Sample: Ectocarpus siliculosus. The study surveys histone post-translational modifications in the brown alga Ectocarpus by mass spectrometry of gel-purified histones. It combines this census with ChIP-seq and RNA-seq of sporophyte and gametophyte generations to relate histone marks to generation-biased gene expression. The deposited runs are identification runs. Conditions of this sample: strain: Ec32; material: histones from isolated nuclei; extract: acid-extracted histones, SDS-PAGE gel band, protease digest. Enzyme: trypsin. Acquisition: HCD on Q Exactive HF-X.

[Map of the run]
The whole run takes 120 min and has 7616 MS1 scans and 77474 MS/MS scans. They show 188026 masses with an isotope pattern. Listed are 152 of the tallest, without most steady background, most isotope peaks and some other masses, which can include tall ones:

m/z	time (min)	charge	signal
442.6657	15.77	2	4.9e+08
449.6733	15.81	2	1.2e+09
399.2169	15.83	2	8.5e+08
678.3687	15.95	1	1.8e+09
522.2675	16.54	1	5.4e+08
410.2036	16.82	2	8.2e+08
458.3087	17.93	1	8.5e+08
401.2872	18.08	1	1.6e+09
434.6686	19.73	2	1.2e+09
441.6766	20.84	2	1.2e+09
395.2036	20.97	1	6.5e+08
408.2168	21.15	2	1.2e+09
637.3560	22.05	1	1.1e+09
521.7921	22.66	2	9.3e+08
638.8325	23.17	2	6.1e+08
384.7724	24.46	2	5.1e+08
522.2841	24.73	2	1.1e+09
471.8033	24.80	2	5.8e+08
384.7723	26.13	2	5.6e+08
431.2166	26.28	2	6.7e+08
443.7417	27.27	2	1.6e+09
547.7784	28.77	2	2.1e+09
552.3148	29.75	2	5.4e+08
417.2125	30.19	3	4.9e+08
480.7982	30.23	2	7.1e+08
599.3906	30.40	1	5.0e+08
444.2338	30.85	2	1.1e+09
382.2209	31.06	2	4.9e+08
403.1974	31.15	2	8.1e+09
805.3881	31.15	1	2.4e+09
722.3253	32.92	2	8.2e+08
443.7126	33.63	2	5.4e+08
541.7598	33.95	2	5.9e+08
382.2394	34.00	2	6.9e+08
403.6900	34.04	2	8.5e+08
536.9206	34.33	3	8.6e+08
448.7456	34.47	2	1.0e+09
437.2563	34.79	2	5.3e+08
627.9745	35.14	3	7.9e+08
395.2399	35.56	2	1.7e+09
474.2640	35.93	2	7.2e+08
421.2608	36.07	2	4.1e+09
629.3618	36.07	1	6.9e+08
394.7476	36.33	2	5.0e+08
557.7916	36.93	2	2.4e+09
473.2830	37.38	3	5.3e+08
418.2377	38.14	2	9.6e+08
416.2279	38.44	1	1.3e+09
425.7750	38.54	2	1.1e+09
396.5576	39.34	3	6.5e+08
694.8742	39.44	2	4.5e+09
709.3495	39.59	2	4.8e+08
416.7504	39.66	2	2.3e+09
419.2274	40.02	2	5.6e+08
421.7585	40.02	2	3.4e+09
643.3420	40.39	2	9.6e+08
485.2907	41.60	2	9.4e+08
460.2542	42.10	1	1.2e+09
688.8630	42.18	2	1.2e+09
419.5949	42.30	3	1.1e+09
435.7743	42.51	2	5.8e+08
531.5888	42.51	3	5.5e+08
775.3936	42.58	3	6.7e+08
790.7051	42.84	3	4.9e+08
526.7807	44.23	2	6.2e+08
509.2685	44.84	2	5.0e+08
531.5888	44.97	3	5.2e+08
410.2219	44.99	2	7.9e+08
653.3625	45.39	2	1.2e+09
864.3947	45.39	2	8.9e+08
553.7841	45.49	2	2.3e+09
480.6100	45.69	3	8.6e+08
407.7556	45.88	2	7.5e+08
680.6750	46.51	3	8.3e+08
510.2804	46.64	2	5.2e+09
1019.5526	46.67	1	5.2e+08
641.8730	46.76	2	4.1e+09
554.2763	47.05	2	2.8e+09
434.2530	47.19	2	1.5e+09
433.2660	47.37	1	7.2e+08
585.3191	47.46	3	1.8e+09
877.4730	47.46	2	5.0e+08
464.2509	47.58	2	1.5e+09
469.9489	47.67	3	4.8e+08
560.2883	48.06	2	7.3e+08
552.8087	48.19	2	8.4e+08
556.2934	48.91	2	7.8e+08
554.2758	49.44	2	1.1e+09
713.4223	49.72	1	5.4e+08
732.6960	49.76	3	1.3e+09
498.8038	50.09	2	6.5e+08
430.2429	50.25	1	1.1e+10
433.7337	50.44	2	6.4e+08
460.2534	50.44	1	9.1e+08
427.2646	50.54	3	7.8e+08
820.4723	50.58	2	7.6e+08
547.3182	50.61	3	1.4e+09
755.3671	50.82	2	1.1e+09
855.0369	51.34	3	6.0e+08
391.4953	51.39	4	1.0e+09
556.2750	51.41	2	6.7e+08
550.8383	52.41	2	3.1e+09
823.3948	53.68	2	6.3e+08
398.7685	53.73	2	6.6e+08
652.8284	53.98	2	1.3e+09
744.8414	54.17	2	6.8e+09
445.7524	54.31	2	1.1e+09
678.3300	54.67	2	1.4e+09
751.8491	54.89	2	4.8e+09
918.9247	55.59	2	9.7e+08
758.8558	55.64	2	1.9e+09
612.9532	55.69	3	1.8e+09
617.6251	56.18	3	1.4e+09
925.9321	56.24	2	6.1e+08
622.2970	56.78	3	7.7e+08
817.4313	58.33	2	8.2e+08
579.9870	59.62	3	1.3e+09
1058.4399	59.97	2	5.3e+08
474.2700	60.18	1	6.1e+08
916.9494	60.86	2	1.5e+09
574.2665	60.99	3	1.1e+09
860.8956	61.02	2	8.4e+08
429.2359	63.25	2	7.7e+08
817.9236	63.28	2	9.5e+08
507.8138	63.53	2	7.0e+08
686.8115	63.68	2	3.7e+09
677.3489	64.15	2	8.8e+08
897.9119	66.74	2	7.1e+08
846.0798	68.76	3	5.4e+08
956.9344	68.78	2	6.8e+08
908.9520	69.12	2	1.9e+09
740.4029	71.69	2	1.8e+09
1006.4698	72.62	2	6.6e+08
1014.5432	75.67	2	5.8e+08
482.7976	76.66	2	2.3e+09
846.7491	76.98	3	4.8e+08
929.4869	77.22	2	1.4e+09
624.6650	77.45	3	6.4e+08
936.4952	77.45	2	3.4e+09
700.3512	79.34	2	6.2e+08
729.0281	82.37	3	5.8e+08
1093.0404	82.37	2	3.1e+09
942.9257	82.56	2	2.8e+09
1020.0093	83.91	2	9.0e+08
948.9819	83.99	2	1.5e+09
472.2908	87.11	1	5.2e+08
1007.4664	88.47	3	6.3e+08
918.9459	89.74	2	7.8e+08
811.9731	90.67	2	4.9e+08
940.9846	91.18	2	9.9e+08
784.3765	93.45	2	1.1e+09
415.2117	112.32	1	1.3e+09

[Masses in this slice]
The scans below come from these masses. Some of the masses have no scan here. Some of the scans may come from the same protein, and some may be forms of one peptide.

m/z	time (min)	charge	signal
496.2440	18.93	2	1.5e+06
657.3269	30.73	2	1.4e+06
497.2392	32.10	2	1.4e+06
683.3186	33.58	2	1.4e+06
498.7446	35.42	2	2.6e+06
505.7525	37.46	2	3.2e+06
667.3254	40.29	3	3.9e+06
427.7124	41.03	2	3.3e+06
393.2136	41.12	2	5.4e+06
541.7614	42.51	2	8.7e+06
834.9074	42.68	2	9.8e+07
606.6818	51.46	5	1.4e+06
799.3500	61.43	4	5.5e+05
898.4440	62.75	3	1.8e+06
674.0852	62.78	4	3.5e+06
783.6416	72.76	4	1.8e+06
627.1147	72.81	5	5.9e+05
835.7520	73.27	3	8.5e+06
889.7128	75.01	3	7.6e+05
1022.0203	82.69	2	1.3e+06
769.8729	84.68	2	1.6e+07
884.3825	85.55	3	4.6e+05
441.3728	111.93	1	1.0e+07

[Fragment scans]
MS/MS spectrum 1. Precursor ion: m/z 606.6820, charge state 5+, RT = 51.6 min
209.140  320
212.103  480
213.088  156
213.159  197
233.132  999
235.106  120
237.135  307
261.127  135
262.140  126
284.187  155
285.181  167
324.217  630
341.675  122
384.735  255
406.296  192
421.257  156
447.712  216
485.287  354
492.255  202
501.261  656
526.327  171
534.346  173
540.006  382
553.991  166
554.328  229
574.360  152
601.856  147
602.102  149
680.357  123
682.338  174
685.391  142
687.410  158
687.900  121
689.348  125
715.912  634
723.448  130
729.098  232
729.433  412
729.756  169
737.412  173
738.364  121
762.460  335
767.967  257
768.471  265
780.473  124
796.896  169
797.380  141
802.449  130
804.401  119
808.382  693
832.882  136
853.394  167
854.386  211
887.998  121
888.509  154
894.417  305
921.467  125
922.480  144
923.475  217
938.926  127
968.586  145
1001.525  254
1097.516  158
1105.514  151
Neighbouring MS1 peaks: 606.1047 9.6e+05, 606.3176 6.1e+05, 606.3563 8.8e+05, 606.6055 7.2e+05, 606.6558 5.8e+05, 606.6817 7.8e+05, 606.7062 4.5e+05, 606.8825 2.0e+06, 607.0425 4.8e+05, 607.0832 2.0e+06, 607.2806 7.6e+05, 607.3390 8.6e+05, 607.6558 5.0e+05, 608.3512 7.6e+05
Peptide: M(+15.99)IPNPDYKGPWEHPM(+15.99)VPNPDYKEDK
Confidence: fairly confident
Ion assignments: 233.13 [a2], 501.26 [y4-H2O], 894.42 [y7], 447.71 [y7²⁺], 682.34 [y5], 853.39 [y21³⁺], 1105.51 [y9], 797.38 [y6], 261.13 [b2], 262.14 [y2], 341.68 [y5²⁺]

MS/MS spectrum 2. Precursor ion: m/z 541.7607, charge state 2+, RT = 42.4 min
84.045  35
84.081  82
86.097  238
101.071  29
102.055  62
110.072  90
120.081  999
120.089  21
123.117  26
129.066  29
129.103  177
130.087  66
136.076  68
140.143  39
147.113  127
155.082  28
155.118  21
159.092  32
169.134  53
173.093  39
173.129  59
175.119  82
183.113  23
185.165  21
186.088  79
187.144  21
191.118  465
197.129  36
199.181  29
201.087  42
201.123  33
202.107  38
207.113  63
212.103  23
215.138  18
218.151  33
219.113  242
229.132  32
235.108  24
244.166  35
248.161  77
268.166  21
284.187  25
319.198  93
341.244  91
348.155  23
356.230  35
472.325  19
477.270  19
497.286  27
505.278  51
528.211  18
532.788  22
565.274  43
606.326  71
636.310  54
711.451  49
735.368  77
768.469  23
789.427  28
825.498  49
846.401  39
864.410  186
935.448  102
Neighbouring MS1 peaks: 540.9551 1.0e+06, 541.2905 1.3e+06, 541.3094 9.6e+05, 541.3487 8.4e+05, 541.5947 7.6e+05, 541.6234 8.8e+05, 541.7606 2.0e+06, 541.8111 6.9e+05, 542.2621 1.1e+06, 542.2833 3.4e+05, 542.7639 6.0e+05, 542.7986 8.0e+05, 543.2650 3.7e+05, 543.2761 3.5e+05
Peptide: FAEETWATK
Confidence: confident
Ion assignments: 120.08 [immonium F], 191.12 [a2], 219.11 [b2], 864.41 [y7], 129.10 [y1-H2O], 147.11 [y1], 935.45 [y8], 319.20 [y3], 84.08 [immonium K-NH3], 735.37 [y6], 248.16 [y2], 606.33 [y5], 130.09 [y1-NH3], 102.06 [immonium E], 505.28 [y4], 201.09 [AE internal], 846.40 [y7-H2O], 173.09 [AT internal], 84.05 [immonium E-H2O], 159.09 [immonium W], 155.08 [AT-H2O internal], 348.16 [b3]

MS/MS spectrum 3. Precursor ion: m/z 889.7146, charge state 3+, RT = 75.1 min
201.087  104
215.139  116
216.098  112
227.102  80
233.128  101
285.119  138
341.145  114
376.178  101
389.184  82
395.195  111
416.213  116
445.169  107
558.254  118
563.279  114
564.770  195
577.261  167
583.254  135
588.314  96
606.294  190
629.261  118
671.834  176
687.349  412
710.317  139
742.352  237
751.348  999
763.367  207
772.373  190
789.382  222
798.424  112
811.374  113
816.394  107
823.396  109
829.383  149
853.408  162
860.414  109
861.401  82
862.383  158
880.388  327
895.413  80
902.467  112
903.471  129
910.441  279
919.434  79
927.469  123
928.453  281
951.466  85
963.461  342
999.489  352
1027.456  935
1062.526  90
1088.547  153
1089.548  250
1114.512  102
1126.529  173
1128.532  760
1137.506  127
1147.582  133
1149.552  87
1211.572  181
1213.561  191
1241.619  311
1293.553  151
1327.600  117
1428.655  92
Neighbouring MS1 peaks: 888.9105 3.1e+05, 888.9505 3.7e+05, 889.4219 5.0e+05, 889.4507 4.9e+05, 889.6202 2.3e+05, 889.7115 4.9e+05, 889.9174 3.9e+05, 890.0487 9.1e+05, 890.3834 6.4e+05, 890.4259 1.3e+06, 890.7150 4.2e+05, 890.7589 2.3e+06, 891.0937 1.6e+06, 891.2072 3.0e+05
Peptide: LTGDM(+15.99)DQDSFGGDTPYQIM(+15.99)FGPDK
Confidence: fairly confident
Ion assignments: 606.29 [y10²⁺], 1211.57 [y10], 710.32 [y6], 1147.58 [y10-CH4SO], 416.21 [y4], 215.14 [b2], 563.28 [y5], 823.40 [y7], 1114.51 [y9], 951.47 [y8]
Further peaks fit a co-eluting peptide: AYHEQLSVAEITNSVFEPAGMM(+15.99)TK (3+), giving 395.20 [y3], 583.25 [y5], 742.35 [b6], 751.35 [y7], 829.38 [b7], 880.39 [y8], 928.45 [b8], 999.49 [b9], 1027.46 [y9], 1126.53 [y10], 1128.53 [b10], 1213.56 [y11], 1241.62 [b11], 1327.60 [y12], 1428.66 [y13]

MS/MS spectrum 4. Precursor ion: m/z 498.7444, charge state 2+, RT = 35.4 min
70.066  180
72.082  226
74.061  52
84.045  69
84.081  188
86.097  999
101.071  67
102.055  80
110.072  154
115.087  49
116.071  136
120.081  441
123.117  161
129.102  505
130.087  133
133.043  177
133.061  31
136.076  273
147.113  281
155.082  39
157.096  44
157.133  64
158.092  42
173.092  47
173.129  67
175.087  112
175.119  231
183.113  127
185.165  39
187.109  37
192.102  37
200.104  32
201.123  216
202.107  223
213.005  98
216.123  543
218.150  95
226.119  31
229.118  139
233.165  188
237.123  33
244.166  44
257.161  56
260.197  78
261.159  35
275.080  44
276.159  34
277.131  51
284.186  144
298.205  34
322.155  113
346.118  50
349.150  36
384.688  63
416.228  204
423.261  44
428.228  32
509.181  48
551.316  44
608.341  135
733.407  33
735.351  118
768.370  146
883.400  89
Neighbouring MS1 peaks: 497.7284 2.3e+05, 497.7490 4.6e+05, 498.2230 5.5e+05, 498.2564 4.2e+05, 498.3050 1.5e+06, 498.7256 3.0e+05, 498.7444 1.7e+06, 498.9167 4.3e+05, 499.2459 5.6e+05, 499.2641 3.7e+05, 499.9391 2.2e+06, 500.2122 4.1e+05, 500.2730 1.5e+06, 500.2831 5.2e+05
Peptide: LDC(+57.02)GGAYIK
Confidence: confident
Ion assignments: 86.10 [immonium L/I], 129.10 [y1-H2O], 147.11 [y1], 136.08 [immonium Y], 201.12 [a2], 84.08 [immonium K-NH3], 133.04 [immonium C(cam)], 768.37 [y7], 229.12 [b2], 608.34 [y6], 130.09 [y1-NH3], 883.40 [y8], 260.20 [y2], 384.69 [y7²⁺], 346.12 [C(+57.02)GGA internal], 275.08 [C(+57.02)GG internal], 423.26 [y3], 551.32 [y5], 349.15 [GGAY internal], 276.16 [y5²⁺]

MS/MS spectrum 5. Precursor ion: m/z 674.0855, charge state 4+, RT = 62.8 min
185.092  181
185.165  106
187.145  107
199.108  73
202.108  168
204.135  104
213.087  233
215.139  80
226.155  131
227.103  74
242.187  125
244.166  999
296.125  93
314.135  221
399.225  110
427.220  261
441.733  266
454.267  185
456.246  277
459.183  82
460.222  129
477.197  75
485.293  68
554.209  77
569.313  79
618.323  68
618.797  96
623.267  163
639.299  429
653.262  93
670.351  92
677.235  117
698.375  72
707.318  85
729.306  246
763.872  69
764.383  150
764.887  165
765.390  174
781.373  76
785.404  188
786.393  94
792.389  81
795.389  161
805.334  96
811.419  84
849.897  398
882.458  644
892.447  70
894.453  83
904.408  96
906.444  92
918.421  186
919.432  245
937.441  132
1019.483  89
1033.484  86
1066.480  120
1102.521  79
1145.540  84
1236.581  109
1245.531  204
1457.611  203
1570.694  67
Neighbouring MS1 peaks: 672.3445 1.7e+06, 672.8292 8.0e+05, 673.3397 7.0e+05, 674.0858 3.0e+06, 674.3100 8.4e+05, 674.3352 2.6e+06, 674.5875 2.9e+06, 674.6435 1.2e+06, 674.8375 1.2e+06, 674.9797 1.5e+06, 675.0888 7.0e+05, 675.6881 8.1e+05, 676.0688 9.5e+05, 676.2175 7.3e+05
Peptide: KIPDPEDVKPEGYDDIPSEIPDPK
Confidence: fairly confident
Ion assignments: 244.17 [y2], 882.46 [y8], 639.30 [PSEIPD internal], 849.90 [b15²⁺], 456.25 [y4], 441.73 [y8²⁺], 427.22 [IPSE internal], 314.14 [PSE internal], 785.40 [y7], 454.27 [b4], 795.39 [b7], 226.16 [y2-H2O], 242.19 [b2], 296.13 [PSE-H2O internal], 906.44 [b16²⁺], 894.45 [b8], 792.39 [b14²⁺], 554.21 [PDPED internal], 698.38 [y6]

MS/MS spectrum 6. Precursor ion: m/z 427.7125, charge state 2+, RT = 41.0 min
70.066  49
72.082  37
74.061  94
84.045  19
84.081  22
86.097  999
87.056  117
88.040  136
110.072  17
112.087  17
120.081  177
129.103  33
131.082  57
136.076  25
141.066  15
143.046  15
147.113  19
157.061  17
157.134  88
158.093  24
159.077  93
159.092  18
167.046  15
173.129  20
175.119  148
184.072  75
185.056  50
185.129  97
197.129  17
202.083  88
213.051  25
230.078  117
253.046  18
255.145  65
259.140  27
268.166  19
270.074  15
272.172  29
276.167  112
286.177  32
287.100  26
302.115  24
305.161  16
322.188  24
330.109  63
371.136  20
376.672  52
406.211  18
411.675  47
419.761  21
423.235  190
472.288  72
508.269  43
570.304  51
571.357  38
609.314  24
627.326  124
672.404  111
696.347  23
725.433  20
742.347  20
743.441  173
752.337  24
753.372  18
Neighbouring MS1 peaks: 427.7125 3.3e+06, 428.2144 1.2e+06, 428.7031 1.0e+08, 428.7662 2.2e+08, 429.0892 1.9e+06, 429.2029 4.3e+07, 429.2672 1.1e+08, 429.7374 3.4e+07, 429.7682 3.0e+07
Peptide: TGSTWFR
Confidence: confident
Ion assignments: 120.08 [immonium F], 175.12 [y1], 74.06 [a1], 159.08 [b2], 131.08 [a2], 508.27 [y3], 158.09 [y1-NH3], 609.31 [y4], 322.19 [y2], 696.35 [y5], 159.09 [immonium W], 753.37 [y6], 112.09 [immonium R-NH3], 305.16 [y4²⁺], 141.07 [b2-H2O]
Further peaks fit a co-eluting peptide: NDGFFTR (2+), giving 230.08 [b2], 276.17 [y2], 287.10 [b3], 423.24 [y3], 570.30 [y4], 627.33 [y5]

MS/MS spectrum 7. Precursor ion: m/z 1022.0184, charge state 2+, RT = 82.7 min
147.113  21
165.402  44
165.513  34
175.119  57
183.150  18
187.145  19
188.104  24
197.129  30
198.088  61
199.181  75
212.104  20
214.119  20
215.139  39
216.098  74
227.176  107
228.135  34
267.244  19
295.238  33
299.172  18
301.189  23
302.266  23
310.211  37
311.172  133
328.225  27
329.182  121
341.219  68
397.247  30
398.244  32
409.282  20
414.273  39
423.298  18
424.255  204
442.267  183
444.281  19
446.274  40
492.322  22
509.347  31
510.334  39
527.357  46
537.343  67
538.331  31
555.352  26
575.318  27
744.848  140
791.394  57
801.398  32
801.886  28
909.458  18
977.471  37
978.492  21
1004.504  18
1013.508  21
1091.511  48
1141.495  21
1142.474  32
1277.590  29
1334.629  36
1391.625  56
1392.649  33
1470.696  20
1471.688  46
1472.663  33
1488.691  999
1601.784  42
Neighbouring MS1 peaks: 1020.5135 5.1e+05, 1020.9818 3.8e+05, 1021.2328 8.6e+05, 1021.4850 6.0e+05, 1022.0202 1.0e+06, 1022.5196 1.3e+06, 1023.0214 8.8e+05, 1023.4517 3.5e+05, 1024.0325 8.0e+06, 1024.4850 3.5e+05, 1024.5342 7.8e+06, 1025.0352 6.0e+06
Peptide: ILNTLPGGWNWSEESIAR
Confidence: confident
Ion assignments: 1488.69 [y13], 424.26 [b4-H2O], 442.27 [b4], 744.85 [y13²⁺], 311.17 [LNT-H2O internal], 329.18 [LNT internal], 227.18 [b2], 199.18 [a2], 216.10 [NT internal], 341.22 [b3], 537.34 [b5-H2O], 198.09 [NT-H2O internal], 791.39 [y7], 175.12 [y1], 1391.63 [y12], 1091.51 [y9], 527.36 [a5], 1601.78 [y14], 446.27 [y4], 414.27 [a4], 215.14 [TL internal], 977.47 [y8], 1334.63 [y11], 228.14 [LN internal], 801.40 [y14²⁺], 538.33 [b5-NH3], 197.13 [TL-H2O internal], 1277.59 [y10], 575.32 [y5], 555.35 [b5], 188.10 [NT-CO internal], 1013.51 [p-NH3²⁺], 212.10 [PGG internal], 1470.70 [y13-H2O], 187.15 [TL-CO internal]

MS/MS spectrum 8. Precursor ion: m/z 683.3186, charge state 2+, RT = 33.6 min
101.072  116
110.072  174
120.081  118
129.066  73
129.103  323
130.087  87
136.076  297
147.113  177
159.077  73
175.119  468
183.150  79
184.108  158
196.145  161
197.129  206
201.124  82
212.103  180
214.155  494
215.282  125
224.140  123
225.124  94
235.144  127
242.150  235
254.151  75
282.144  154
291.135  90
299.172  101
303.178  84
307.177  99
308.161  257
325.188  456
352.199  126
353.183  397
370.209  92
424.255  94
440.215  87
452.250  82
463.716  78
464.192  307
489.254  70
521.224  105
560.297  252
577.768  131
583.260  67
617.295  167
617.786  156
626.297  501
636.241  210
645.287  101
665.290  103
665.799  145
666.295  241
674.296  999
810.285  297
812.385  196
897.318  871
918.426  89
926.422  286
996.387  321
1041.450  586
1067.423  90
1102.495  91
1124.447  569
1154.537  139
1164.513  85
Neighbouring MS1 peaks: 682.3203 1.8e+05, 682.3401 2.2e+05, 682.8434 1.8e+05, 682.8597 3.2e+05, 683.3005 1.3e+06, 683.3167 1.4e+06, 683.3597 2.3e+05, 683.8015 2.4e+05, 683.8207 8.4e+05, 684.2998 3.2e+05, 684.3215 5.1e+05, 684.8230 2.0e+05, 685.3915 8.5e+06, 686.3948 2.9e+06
Peptide: NPIDNHDAWQR
Confidence: confident
Ion assignments: 674.30 [b6-NH3], 1041.45 [y8], 626.30 [y10²⁺], 175.12 [y1], 325.19 [b3], 926.42 [y7], 308.16 [b3-NH3], 560.30 [y4], 812.39 [y6], 212.10 [b2], 110.07 [immonium H], 617.30 [y10-H2O²⁺], 184.11 [a2], 617.79 [y10-NH3²⁺], 1154.54 [y9], 577.77 [y9²⁺], 101.07 [immonium Q], 521.22 [y8²⁺], 307.18 [b3-H2O], 440.22 [b4], 303.18 [y2], 463.72 [y7²⁺], 489.25 [y3]

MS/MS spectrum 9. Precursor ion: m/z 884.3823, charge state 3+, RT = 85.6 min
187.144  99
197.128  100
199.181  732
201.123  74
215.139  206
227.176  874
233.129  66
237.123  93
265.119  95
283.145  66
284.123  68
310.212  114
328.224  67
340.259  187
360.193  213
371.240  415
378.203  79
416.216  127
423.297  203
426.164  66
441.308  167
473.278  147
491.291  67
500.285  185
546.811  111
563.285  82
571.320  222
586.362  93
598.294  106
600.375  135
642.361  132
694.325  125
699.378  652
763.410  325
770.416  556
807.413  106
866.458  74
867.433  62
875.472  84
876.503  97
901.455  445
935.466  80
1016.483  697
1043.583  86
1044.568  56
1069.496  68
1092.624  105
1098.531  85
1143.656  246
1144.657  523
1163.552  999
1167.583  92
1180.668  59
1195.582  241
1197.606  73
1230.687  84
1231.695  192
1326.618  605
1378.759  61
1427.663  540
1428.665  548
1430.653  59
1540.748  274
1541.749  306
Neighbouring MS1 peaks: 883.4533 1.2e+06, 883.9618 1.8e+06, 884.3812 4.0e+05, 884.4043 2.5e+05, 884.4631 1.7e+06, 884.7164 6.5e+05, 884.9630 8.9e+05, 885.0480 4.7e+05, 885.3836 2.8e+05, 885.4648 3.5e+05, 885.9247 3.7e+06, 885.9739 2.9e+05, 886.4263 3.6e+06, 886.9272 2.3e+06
Relative to scan 3, this peptide measures about 16.00 Da lighter. Recurring here: scan 3's b2, y4 and y5. Moved by the same mass: that scan's y6 to 694.33, y7 to 807.41, y8 to 935.47, y9 to 1098.53, y10 to 1195.58.
Peptide: LTGDM(+15.99)DQDSFGGDTPYQIMFGPDK
Confidence: fairly confident
Ion assignments: 1195.58 [y10], 215.14 [b2], 416.22 [y4], 694.33 [y6], 598.29 [y10²⁺], 807.41 [y7], 197.13 [b2-H2O], 187.14 [a2], 1098.53 [y9], 563.29 [y5], 935.47 [y8]

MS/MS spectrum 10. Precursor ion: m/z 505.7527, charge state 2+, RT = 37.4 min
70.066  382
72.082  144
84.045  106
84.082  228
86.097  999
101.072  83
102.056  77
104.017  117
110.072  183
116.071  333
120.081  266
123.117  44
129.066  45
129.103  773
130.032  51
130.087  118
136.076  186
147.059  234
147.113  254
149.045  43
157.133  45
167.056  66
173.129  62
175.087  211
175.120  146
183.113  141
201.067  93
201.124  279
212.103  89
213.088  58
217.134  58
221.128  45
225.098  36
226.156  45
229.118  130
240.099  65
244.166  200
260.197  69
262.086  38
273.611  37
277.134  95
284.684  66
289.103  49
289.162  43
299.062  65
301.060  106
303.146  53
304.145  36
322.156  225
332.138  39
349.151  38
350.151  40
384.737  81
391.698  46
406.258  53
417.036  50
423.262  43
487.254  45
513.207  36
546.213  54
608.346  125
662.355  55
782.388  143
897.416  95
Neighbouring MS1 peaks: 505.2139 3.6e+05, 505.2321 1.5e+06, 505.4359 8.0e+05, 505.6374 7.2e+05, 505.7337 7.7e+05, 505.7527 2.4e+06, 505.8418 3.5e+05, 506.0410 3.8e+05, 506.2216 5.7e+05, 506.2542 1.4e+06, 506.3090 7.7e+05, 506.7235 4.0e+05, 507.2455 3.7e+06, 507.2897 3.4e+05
Against scan 4, this peptide measures about 14.02 Da heavier. The peaks in common include scan 4's b2, y1, y2, y3 and y6. Shifted by that mass, divided by the ion's charge: that scan's y7 to 782.39, y7²⁺ to 391.70, y8 to 897.42.
Peptide: LDC(+71.04)GGAYIK
Confidence: fairly confident
Ion assignments: 86.10 [immonium L/I], 129.10 [y1-H2O], 201.12 [a2], 147.11 [y1], 84.08 [immonium K-NH3], 136.08 [immonium Y], 782.39 [y7], 229.12 [b2], 608.35 [y6], 130.09 [y1-NH3], 897.42 [y8], 260.20 [y2], 391.70 [y7²⁺], 423.26 [y3], 349.15 [GGAY internal]

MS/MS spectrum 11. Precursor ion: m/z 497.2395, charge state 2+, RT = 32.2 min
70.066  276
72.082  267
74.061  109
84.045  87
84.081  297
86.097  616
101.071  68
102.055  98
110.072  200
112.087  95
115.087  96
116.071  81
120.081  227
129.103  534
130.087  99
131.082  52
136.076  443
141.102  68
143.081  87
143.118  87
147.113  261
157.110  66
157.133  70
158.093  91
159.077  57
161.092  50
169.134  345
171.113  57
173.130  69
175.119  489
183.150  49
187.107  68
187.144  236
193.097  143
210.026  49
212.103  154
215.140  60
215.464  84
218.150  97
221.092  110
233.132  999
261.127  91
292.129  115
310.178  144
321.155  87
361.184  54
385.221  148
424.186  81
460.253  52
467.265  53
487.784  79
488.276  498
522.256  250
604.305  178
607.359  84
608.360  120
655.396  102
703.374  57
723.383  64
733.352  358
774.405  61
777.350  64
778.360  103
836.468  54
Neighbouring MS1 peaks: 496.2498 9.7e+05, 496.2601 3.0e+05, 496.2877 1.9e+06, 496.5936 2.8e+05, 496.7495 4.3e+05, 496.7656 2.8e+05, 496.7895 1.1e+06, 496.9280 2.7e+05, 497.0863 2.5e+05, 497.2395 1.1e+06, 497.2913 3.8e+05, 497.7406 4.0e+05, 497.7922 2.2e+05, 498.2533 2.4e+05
Peptide: M(+15.99)IPNPDYK
Confidence: confident
Ion assignments: 233.13 [a2], 86.10 [immonium L/I], 129.10 [y1-H2O], 136.08 [immonium Y], 733.35 [y6], 84.08 [immonium K-NH3], 70.07 [immonium P], 147.11 [y1], 522.26 [y4], 310.18 [y2], 130.09 [y1-NH3], 261.13 [b2], 424.19 [PNPD internal]

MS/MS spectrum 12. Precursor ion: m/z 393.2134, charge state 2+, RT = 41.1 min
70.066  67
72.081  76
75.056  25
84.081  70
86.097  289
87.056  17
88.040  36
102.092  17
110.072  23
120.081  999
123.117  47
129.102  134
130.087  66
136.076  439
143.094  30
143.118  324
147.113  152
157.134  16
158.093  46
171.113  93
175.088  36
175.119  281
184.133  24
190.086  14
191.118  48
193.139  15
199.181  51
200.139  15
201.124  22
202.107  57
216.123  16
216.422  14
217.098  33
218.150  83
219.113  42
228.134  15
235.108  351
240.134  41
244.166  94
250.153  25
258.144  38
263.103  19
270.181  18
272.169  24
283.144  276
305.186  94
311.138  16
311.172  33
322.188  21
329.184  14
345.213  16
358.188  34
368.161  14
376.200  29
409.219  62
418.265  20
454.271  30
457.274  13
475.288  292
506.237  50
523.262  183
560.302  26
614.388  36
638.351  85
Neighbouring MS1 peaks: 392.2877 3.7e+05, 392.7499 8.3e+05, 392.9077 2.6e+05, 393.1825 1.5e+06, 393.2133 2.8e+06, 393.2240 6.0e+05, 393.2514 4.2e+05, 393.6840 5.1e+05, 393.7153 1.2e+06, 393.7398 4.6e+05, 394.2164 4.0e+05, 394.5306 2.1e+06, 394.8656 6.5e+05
Peptide: FYGLSAK
Confidence: confident
Ion assignments: 120.08 [immonium F], 136.08 [immonium Y], 143.12 [GL-CO internal], 475.29 [y5], 86.10 [immonium L/I], 283.14 [a2], 147.11 [y1], 129.10 [y1-H2O], 171.11 [GL internal], 638.35 [y6], 218.15 [y2], 84.08 [immonium K-NH3], 130.09 [y1-NH3], 240.13 [GLS-H2O internal], 258.14 [GLS internal], 201.12 [y2-NH3], 418.27 [y4], 311.14 [b2], 200.14 [y2-H2O], 329.18 [GLSA internal], 368.16 [b3], 457.27 [y5-H2O]

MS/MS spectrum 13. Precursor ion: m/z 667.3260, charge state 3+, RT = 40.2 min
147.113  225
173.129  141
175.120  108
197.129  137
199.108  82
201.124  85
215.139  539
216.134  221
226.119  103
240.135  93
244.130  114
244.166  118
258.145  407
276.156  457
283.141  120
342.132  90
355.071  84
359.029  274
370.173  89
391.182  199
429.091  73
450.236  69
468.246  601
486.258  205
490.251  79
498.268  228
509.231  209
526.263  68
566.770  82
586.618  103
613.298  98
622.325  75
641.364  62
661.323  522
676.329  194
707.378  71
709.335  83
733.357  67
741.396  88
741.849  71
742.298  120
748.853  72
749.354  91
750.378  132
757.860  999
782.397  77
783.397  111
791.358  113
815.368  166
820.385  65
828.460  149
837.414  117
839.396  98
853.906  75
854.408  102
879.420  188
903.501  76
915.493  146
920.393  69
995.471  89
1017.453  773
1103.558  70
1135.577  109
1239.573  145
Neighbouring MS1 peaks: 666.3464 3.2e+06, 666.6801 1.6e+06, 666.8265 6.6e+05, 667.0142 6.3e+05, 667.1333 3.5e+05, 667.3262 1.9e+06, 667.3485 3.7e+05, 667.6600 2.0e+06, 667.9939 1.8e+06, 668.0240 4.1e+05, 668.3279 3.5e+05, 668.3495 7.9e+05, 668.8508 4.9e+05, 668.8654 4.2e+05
Peptide: EIKDPGQSKPEDWVDEK
Confidence: confident
Ion assignments: 757.86 [y13²⁺], 1017.45 [y8], 468.25 [b4-H2O], 215.14 [a2], 661.32 [p-H2O³⁺], 276.16 [y2], 258.15 [y2-H2O], 498.27 [PGQSK internal], 147.11 [y1], 216.13 [SK internal], 509.23 [y8²⁺], 486.26 [b4], 391.18 [y3], 676.33 [y5], 879.42 [y15²⁺], 815.37 [y14²⁺], 750.38 [b7-H2O], 283.14 [PGQ internal], 837.41 [b8-H2O], 244.13 [KD internal], 791.36 [y6], 586.62 [y15³⁺], 854.41 [b15-H2O²⁺ M+1], 749.35 [y13-NH3²⁺], 342.13 [PED internal], 370.17 [PGQS internal], 709.34 [y12²⁺], 490.25 [y4], 622.33 [b6-H2O], 853.91 [b15-H2O²⁺], 748.85 [y13-H2O²⁺], 920.39 [y7]

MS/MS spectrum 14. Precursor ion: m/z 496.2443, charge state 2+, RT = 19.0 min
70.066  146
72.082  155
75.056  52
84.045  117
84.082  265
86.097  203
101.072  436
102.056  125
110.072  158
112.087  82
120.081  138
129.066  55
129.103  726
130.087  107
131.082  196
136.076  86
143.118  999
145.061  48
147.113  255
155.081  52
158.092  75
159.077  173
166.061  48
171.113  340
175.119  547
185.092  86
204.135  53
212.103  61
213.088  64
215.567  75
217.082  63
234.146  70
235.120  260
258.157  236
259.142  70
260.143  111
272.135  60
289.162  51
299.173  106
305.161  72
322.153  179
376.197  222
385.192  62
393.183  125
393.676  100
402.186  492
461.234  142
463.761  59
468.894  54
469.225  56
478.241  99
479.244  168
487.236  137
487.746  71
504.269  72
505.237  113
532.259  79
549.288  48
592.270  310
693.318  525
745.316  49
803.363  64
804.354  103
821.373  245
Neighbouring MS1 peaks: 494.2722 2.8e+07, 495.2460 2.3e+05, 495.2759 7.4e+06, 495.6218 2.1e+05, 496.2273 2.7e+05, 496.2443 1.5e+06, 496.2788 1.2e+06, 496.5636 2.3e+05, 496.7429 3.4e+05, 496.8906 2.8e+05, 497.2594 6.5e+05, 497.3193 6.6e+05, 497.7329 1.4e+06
Peptide: GIQTSESNR
Confidence: confident
Ion assignments: 143.12 [a2], 175.12 [y1], 693.32 [y6], 402.19 [y7-H2O²⁺], 101.07 [immonium Q], 171.11 [b2], 592.27 [y5], 821.37 [y7], 376.20 [y3], 86.10 [immonium L/I], 487.24 [p-H2O²⁺], 102.06 [immonium E], 84.05 [immonium E-H2O], 505.24 [y4], 299.17 [b3], 804.35 [y7-NH3], 112.09 [immonium R-NH3], 158.09 [y1-NH3], 803.36 [y7-H2O], 217.08 [SE internal], 272.14 [y2-NH3], 289.16 [y2]

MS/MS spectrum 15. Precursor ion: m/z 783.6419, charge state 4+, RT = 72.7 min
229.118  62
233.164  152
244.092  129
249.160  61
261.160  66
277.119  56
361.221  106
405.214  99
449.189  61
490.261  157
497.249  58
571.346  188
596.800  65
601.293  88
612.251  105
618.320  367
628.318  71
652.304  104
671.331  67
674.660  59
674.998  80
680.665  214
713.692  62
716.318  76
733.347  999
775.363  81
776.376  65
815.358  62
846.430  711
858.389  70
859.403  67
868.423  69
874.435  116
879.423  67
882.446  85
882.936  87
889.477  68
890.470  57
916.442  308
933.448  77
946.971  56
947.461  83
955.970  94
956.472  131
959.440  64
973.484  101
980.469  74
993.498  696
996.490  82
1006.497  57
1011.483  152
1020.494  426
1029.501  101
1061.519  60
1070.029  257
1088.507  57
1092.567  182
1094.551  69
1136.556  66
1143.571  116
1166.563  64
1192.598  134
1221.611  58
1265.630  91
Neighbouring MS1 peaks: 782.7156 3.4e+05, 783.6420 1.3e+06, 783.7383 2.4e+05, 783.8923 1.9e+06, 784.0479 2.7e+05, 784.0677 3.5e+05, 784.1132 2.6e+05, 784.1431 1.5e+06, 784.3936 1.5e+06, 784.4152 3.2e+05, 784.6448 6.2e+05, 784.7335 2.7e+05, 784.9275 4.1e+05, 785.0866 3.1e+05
Peptide: DQASHLYTLHVKPDGTFEVFIDQESVR
Confidence: confident
Ion assignments: 733.35 [y6], 846.43 [y7], 993.50 [y8], 1020.49 [b18²⁺], 618.32 [y5], 1070.03 [b19²⁺], 680.67 [b18³⁺], 1092.57 [y9], 490.26 [y4], 1011.48 [b9-H2O], 233.16 [FI-CO internal], 956.47 [b17²⁺ M+1], 244.09 [b2], 1143.57 [b20²⁺], 361.22 [y3], 652.30 [b6], 1029.50 [b9], 955.97 [b17²⁺], 1265.63 [b11], 601.29 [y5-NH3], 882.45 [b16²⁺], 947.46 [b17-NH3²⁺], 716.32 [y6-NH3], 261.16 [FI internal], 1166.56 [b10], 229.12 [EV internal], 713.69 [b19³⁺], 1061.52 [b19-NH3²⁺], 497.25 [y8²⁺], 1221.61 [y10], 946.97 [b17-H2O²⁺], 277.12 [FE internal]

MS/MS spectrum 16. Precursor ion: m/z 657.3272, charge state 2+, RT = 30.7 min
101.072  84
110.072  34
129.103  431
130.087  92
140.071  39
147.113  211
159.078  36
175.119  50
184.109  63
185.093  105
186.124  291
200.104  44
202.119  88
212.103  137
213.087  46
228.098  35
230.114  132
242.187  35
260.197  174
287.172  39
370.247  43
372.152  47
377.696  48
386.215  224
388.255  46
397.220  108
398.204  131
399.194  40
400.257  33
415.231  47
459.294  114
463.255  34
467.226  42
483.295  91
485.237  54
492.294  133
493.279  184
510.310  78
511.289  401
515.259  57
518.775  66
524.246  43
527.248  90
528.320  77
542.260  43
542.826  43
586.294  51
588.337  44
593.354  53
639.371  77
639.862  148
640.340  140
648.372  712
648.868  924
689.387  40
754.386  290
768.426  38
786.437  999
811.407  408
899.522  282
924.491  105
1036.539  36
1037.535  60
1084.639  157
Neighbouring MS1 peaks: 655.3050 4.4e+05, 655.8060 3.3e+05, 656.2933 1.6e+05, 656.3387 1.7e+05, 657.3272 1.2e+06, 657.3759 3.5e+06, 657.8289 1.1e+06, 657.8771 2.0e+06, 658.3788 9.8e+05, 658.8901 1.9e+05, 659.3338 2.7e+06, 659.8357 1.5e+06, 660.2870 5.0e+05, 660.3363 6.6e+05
Peptide: GTSGSLGPAAEPGGR
Confidence: confident
Ion assignments: 811.41 [y9], 754.39 [y8], 386.22 [y4], 924.49 [y10], 515.26 [y5], 485.24 [b6-H2O], 586.29 [y6], 175.12 [y1], 377.70 [y8²⁺], 372.15 [b5-H2O], 542.26 [b7-H2O], 159.08 [b2], 228.10 [b3-H2O]
Further peaks fit a co-eluting peptide: QTGKLPTEAQLK (2+), giving 147.11 [y1], 230.11 [b2], 260.20 [y2], 388.26 [y3], 415.23 [b4], 459.29 [y4], 588.34 [y5], 689.39 [y6], 786.44 [y7], 899.52 [y8], 1084.64 [y10]

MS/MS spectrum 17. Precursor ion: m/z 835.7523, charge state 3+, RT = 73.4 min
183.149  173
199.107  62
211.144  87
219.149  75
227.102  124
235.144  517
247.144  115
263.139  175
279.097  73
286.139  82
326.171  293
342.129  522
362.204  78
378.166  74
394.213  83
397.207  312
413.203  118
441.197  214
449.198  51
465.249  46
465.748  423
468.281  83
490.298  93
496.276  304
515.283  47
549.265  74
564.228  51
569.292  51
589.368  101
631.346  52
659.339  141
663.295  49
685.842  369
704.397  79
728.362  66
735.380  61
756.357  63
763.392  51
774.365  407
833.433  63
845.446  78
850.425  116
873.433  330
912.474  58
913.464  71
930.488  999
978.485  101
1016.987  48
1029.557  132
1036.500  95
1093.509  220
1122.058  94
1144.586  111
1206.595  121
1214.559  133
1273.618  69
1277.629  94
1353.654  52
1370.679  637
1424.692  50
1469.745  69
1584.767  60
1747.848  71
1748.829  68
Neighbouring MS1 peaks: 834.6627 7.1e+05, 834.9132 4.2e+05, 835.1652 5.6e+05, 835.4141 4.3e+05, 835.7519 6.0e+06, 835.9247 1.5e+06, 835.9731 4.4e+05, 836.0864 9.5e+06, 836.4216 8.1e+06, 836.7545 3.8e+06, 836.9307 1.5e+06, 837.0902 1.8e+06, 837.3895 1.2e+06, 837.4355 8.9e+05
Peptide: no reliable match

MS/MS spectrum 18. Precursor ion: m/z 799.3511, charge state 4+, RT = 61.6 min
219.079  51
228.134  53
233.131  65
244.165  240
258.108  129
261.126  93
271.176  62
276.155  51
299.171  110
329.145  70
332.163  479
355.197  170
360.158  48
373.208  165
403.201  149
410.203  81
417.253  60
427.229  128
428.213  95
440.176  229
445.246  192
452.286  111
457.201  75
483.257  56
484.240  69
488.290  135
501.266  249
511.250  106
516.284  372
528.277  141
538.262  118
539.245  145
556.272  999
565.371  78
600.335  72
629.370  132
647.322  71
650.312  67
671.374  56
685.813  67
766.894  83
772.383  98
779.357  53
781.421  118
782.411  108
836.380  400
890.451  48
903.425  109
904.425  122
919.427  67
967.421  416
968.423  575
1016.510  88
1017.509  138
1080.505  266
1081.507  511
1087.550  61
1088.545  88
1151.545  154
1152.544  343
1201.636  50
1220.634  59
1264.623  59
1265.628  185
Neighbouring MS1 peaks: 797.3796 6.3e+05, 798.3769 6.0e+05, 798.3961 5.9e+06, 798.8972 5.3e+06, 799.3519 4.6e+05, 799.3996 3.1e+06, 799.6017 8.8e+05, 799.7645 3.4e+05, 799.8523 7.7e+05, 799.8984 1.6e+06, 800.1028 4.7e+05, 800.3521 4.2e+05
Peptide: AEKPEDWDEEEDGEWEPTMIKNPEYK
Confidence: tentative
Ion assignments: 650.31 [y5], 1220.63 [y10]

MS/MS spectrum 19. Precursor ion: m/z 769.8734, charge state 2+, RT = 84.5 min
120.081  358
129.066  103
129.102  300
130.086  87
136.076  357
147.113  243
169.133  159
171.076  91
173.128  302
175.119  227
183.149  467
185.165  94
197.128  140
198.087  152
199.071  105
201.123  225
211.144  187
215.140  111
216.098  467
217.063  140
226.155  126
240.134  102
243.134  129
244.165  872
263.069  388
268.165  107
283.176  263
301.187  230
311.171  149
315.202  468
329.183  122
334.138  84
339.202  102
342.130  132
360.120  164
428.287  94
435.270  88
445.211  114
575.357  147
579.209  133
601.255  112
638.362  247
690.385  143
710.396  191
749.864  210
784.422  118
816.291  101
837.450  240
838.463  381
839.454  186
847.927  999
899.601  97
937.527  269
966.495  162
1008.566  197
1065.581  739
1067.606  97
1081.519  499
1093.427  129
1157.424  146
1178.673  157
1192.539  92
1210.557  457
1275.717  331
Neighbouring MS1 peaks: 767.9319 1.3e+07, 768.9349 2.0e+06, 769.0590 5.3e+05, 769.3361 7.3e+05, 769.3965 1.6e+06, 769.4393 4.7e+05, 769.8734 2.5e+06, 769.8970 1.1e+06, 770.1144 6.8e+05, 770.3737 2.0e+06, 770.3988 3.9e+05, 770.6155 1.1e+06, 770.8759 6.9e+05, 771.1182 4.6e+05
Peptide: AGSLEDEFDFLAPK
Confidence: confident
Ion assignments: 244.17 [y2], 1081.52 [y9], 315.20 [y3], 216.10 [b3], 1210.56 [y10], 120.08 [immonium F], 129.10 [y1-H2O], 147.11 [y1], 837.45 [y7], 301.19 [a4], 966.50 [y8], 198.09 [b3-H2O], 311.17 [b4-H2O], 575.36 [y5], 690.39 [y6], 226.16 [y2-H2O], 329.18 [b4], 129.07 [b2], 428.29 [y4], 1192.54 [y10-H2O], 130.09 [y1-NH3]
Further peaks fit a co-eluting peptide: M(+15.99)DPLGAVQFQFLR (2+), giving 175.12 [y1], 263.07 [b2], 360.12 [b3], 435.27 [y3], 710.40 [y5], 937.53 [y7], 1008.57 [y8], 1065.58 [y9], 1178.67 [y10], 1275.72 [y11]

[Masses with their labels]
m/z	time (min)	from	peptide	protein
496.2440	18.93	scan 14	GIQTSESNR	Calreticulin (D7FZD0)
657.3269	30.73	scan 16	GTSGSLGPAAEPGGR	F-box domain-containing protein (D8LQP4)
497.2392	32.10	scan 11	M(+15.99)IPNPDYK	Calreticulin (D7FZD0)
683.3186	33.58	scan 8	NPIDNHDAWQR	F-box domain-containing protein (D8LQP4)
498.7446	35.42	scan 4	LDC(+57.02)GGAYIK	Calreticulin (D7FZD0)
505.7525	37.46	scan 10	LDC(+71.04)GGAYIK	Calreticulin (D7FZD0)
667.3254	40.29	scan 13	EIKDPGQSKPEDWVDEK	Calreticulin (D7FZD0)
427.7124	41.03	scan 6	TGSTWFR	F-box domain-containing protein (D8LQP4)
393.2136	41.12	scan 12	FYGLSAK	Calreticulin (D7FZD0)
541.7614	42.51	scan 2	FAEETWATK	Calreticulin (D7FZD0)
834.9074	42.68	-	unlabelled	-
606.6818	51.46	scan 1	M(+15.99)IPNPDYKGPWEHPM(+15.99)VPNPDYKEDK	Calreticulin (D7FZD0)
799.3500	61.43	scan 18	AEKPEDWDEEEDGEWEPTMIKNPEYK (only a guess)	Calreticulin (D7FZD0), if the peptide is right
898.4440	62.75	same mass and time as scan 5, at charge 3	KIPDPEDVKPEGYDDIPSEIPDPK	Calreticulin (D7FZD0)
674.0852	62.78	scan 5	KIPDPEDVKPEGYDDIPSEIPDPK	Calreticulin (D7FZD0)
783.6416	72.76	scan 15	DQASHLYTLHVKPDGTFEVFIDQESVR	Calreticulin (D7FZD0)
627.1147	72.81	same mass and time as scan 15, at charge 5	DQASHLYTLHVKPDGTFEVFIDQESVR	Calreticulin (D7FZD0)
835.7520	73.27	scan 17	unlabelled	-
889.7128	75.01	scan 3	LTGDM(+15.99)DQDSFGGDTPYQIM(+15.99)FGPDK	Calreticulin (D7FZD0)
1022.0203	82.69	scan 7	ILNTLPGGWNWSEESIAR	F-box domain-containing protein (D8LQP4)
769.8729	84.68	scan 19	AGSLEDEFDFLAPK	Calreticulin (D7FZD0)
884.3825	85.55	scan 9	LTGDM(+15.99)DQDSFGGDTPYQIMFGPDK	Calreticulin (D7FZD0)
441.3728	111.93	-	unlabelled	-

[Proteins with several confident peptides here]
- Scans 1, 2, 3, 4, 5, 9, 10, 11, 12, 13, 14, 15 and 19: 11 peptides of Calreticulin (Esi_0363_0006, D7FZD0). These scans cover residues 70-85, 109-141, 177-258, 291-315 and 355-363 of its 421 residues. Scan 18 may belong here too.
- Scans 6, 7, 8 and 16: 4 peptides of F-box domain-containing protein (Esi_0060_0006, D8LQP4). These scans cover residues 740-754, 933-939, 1035-1045 and 1096-1113 of its 1117 residues.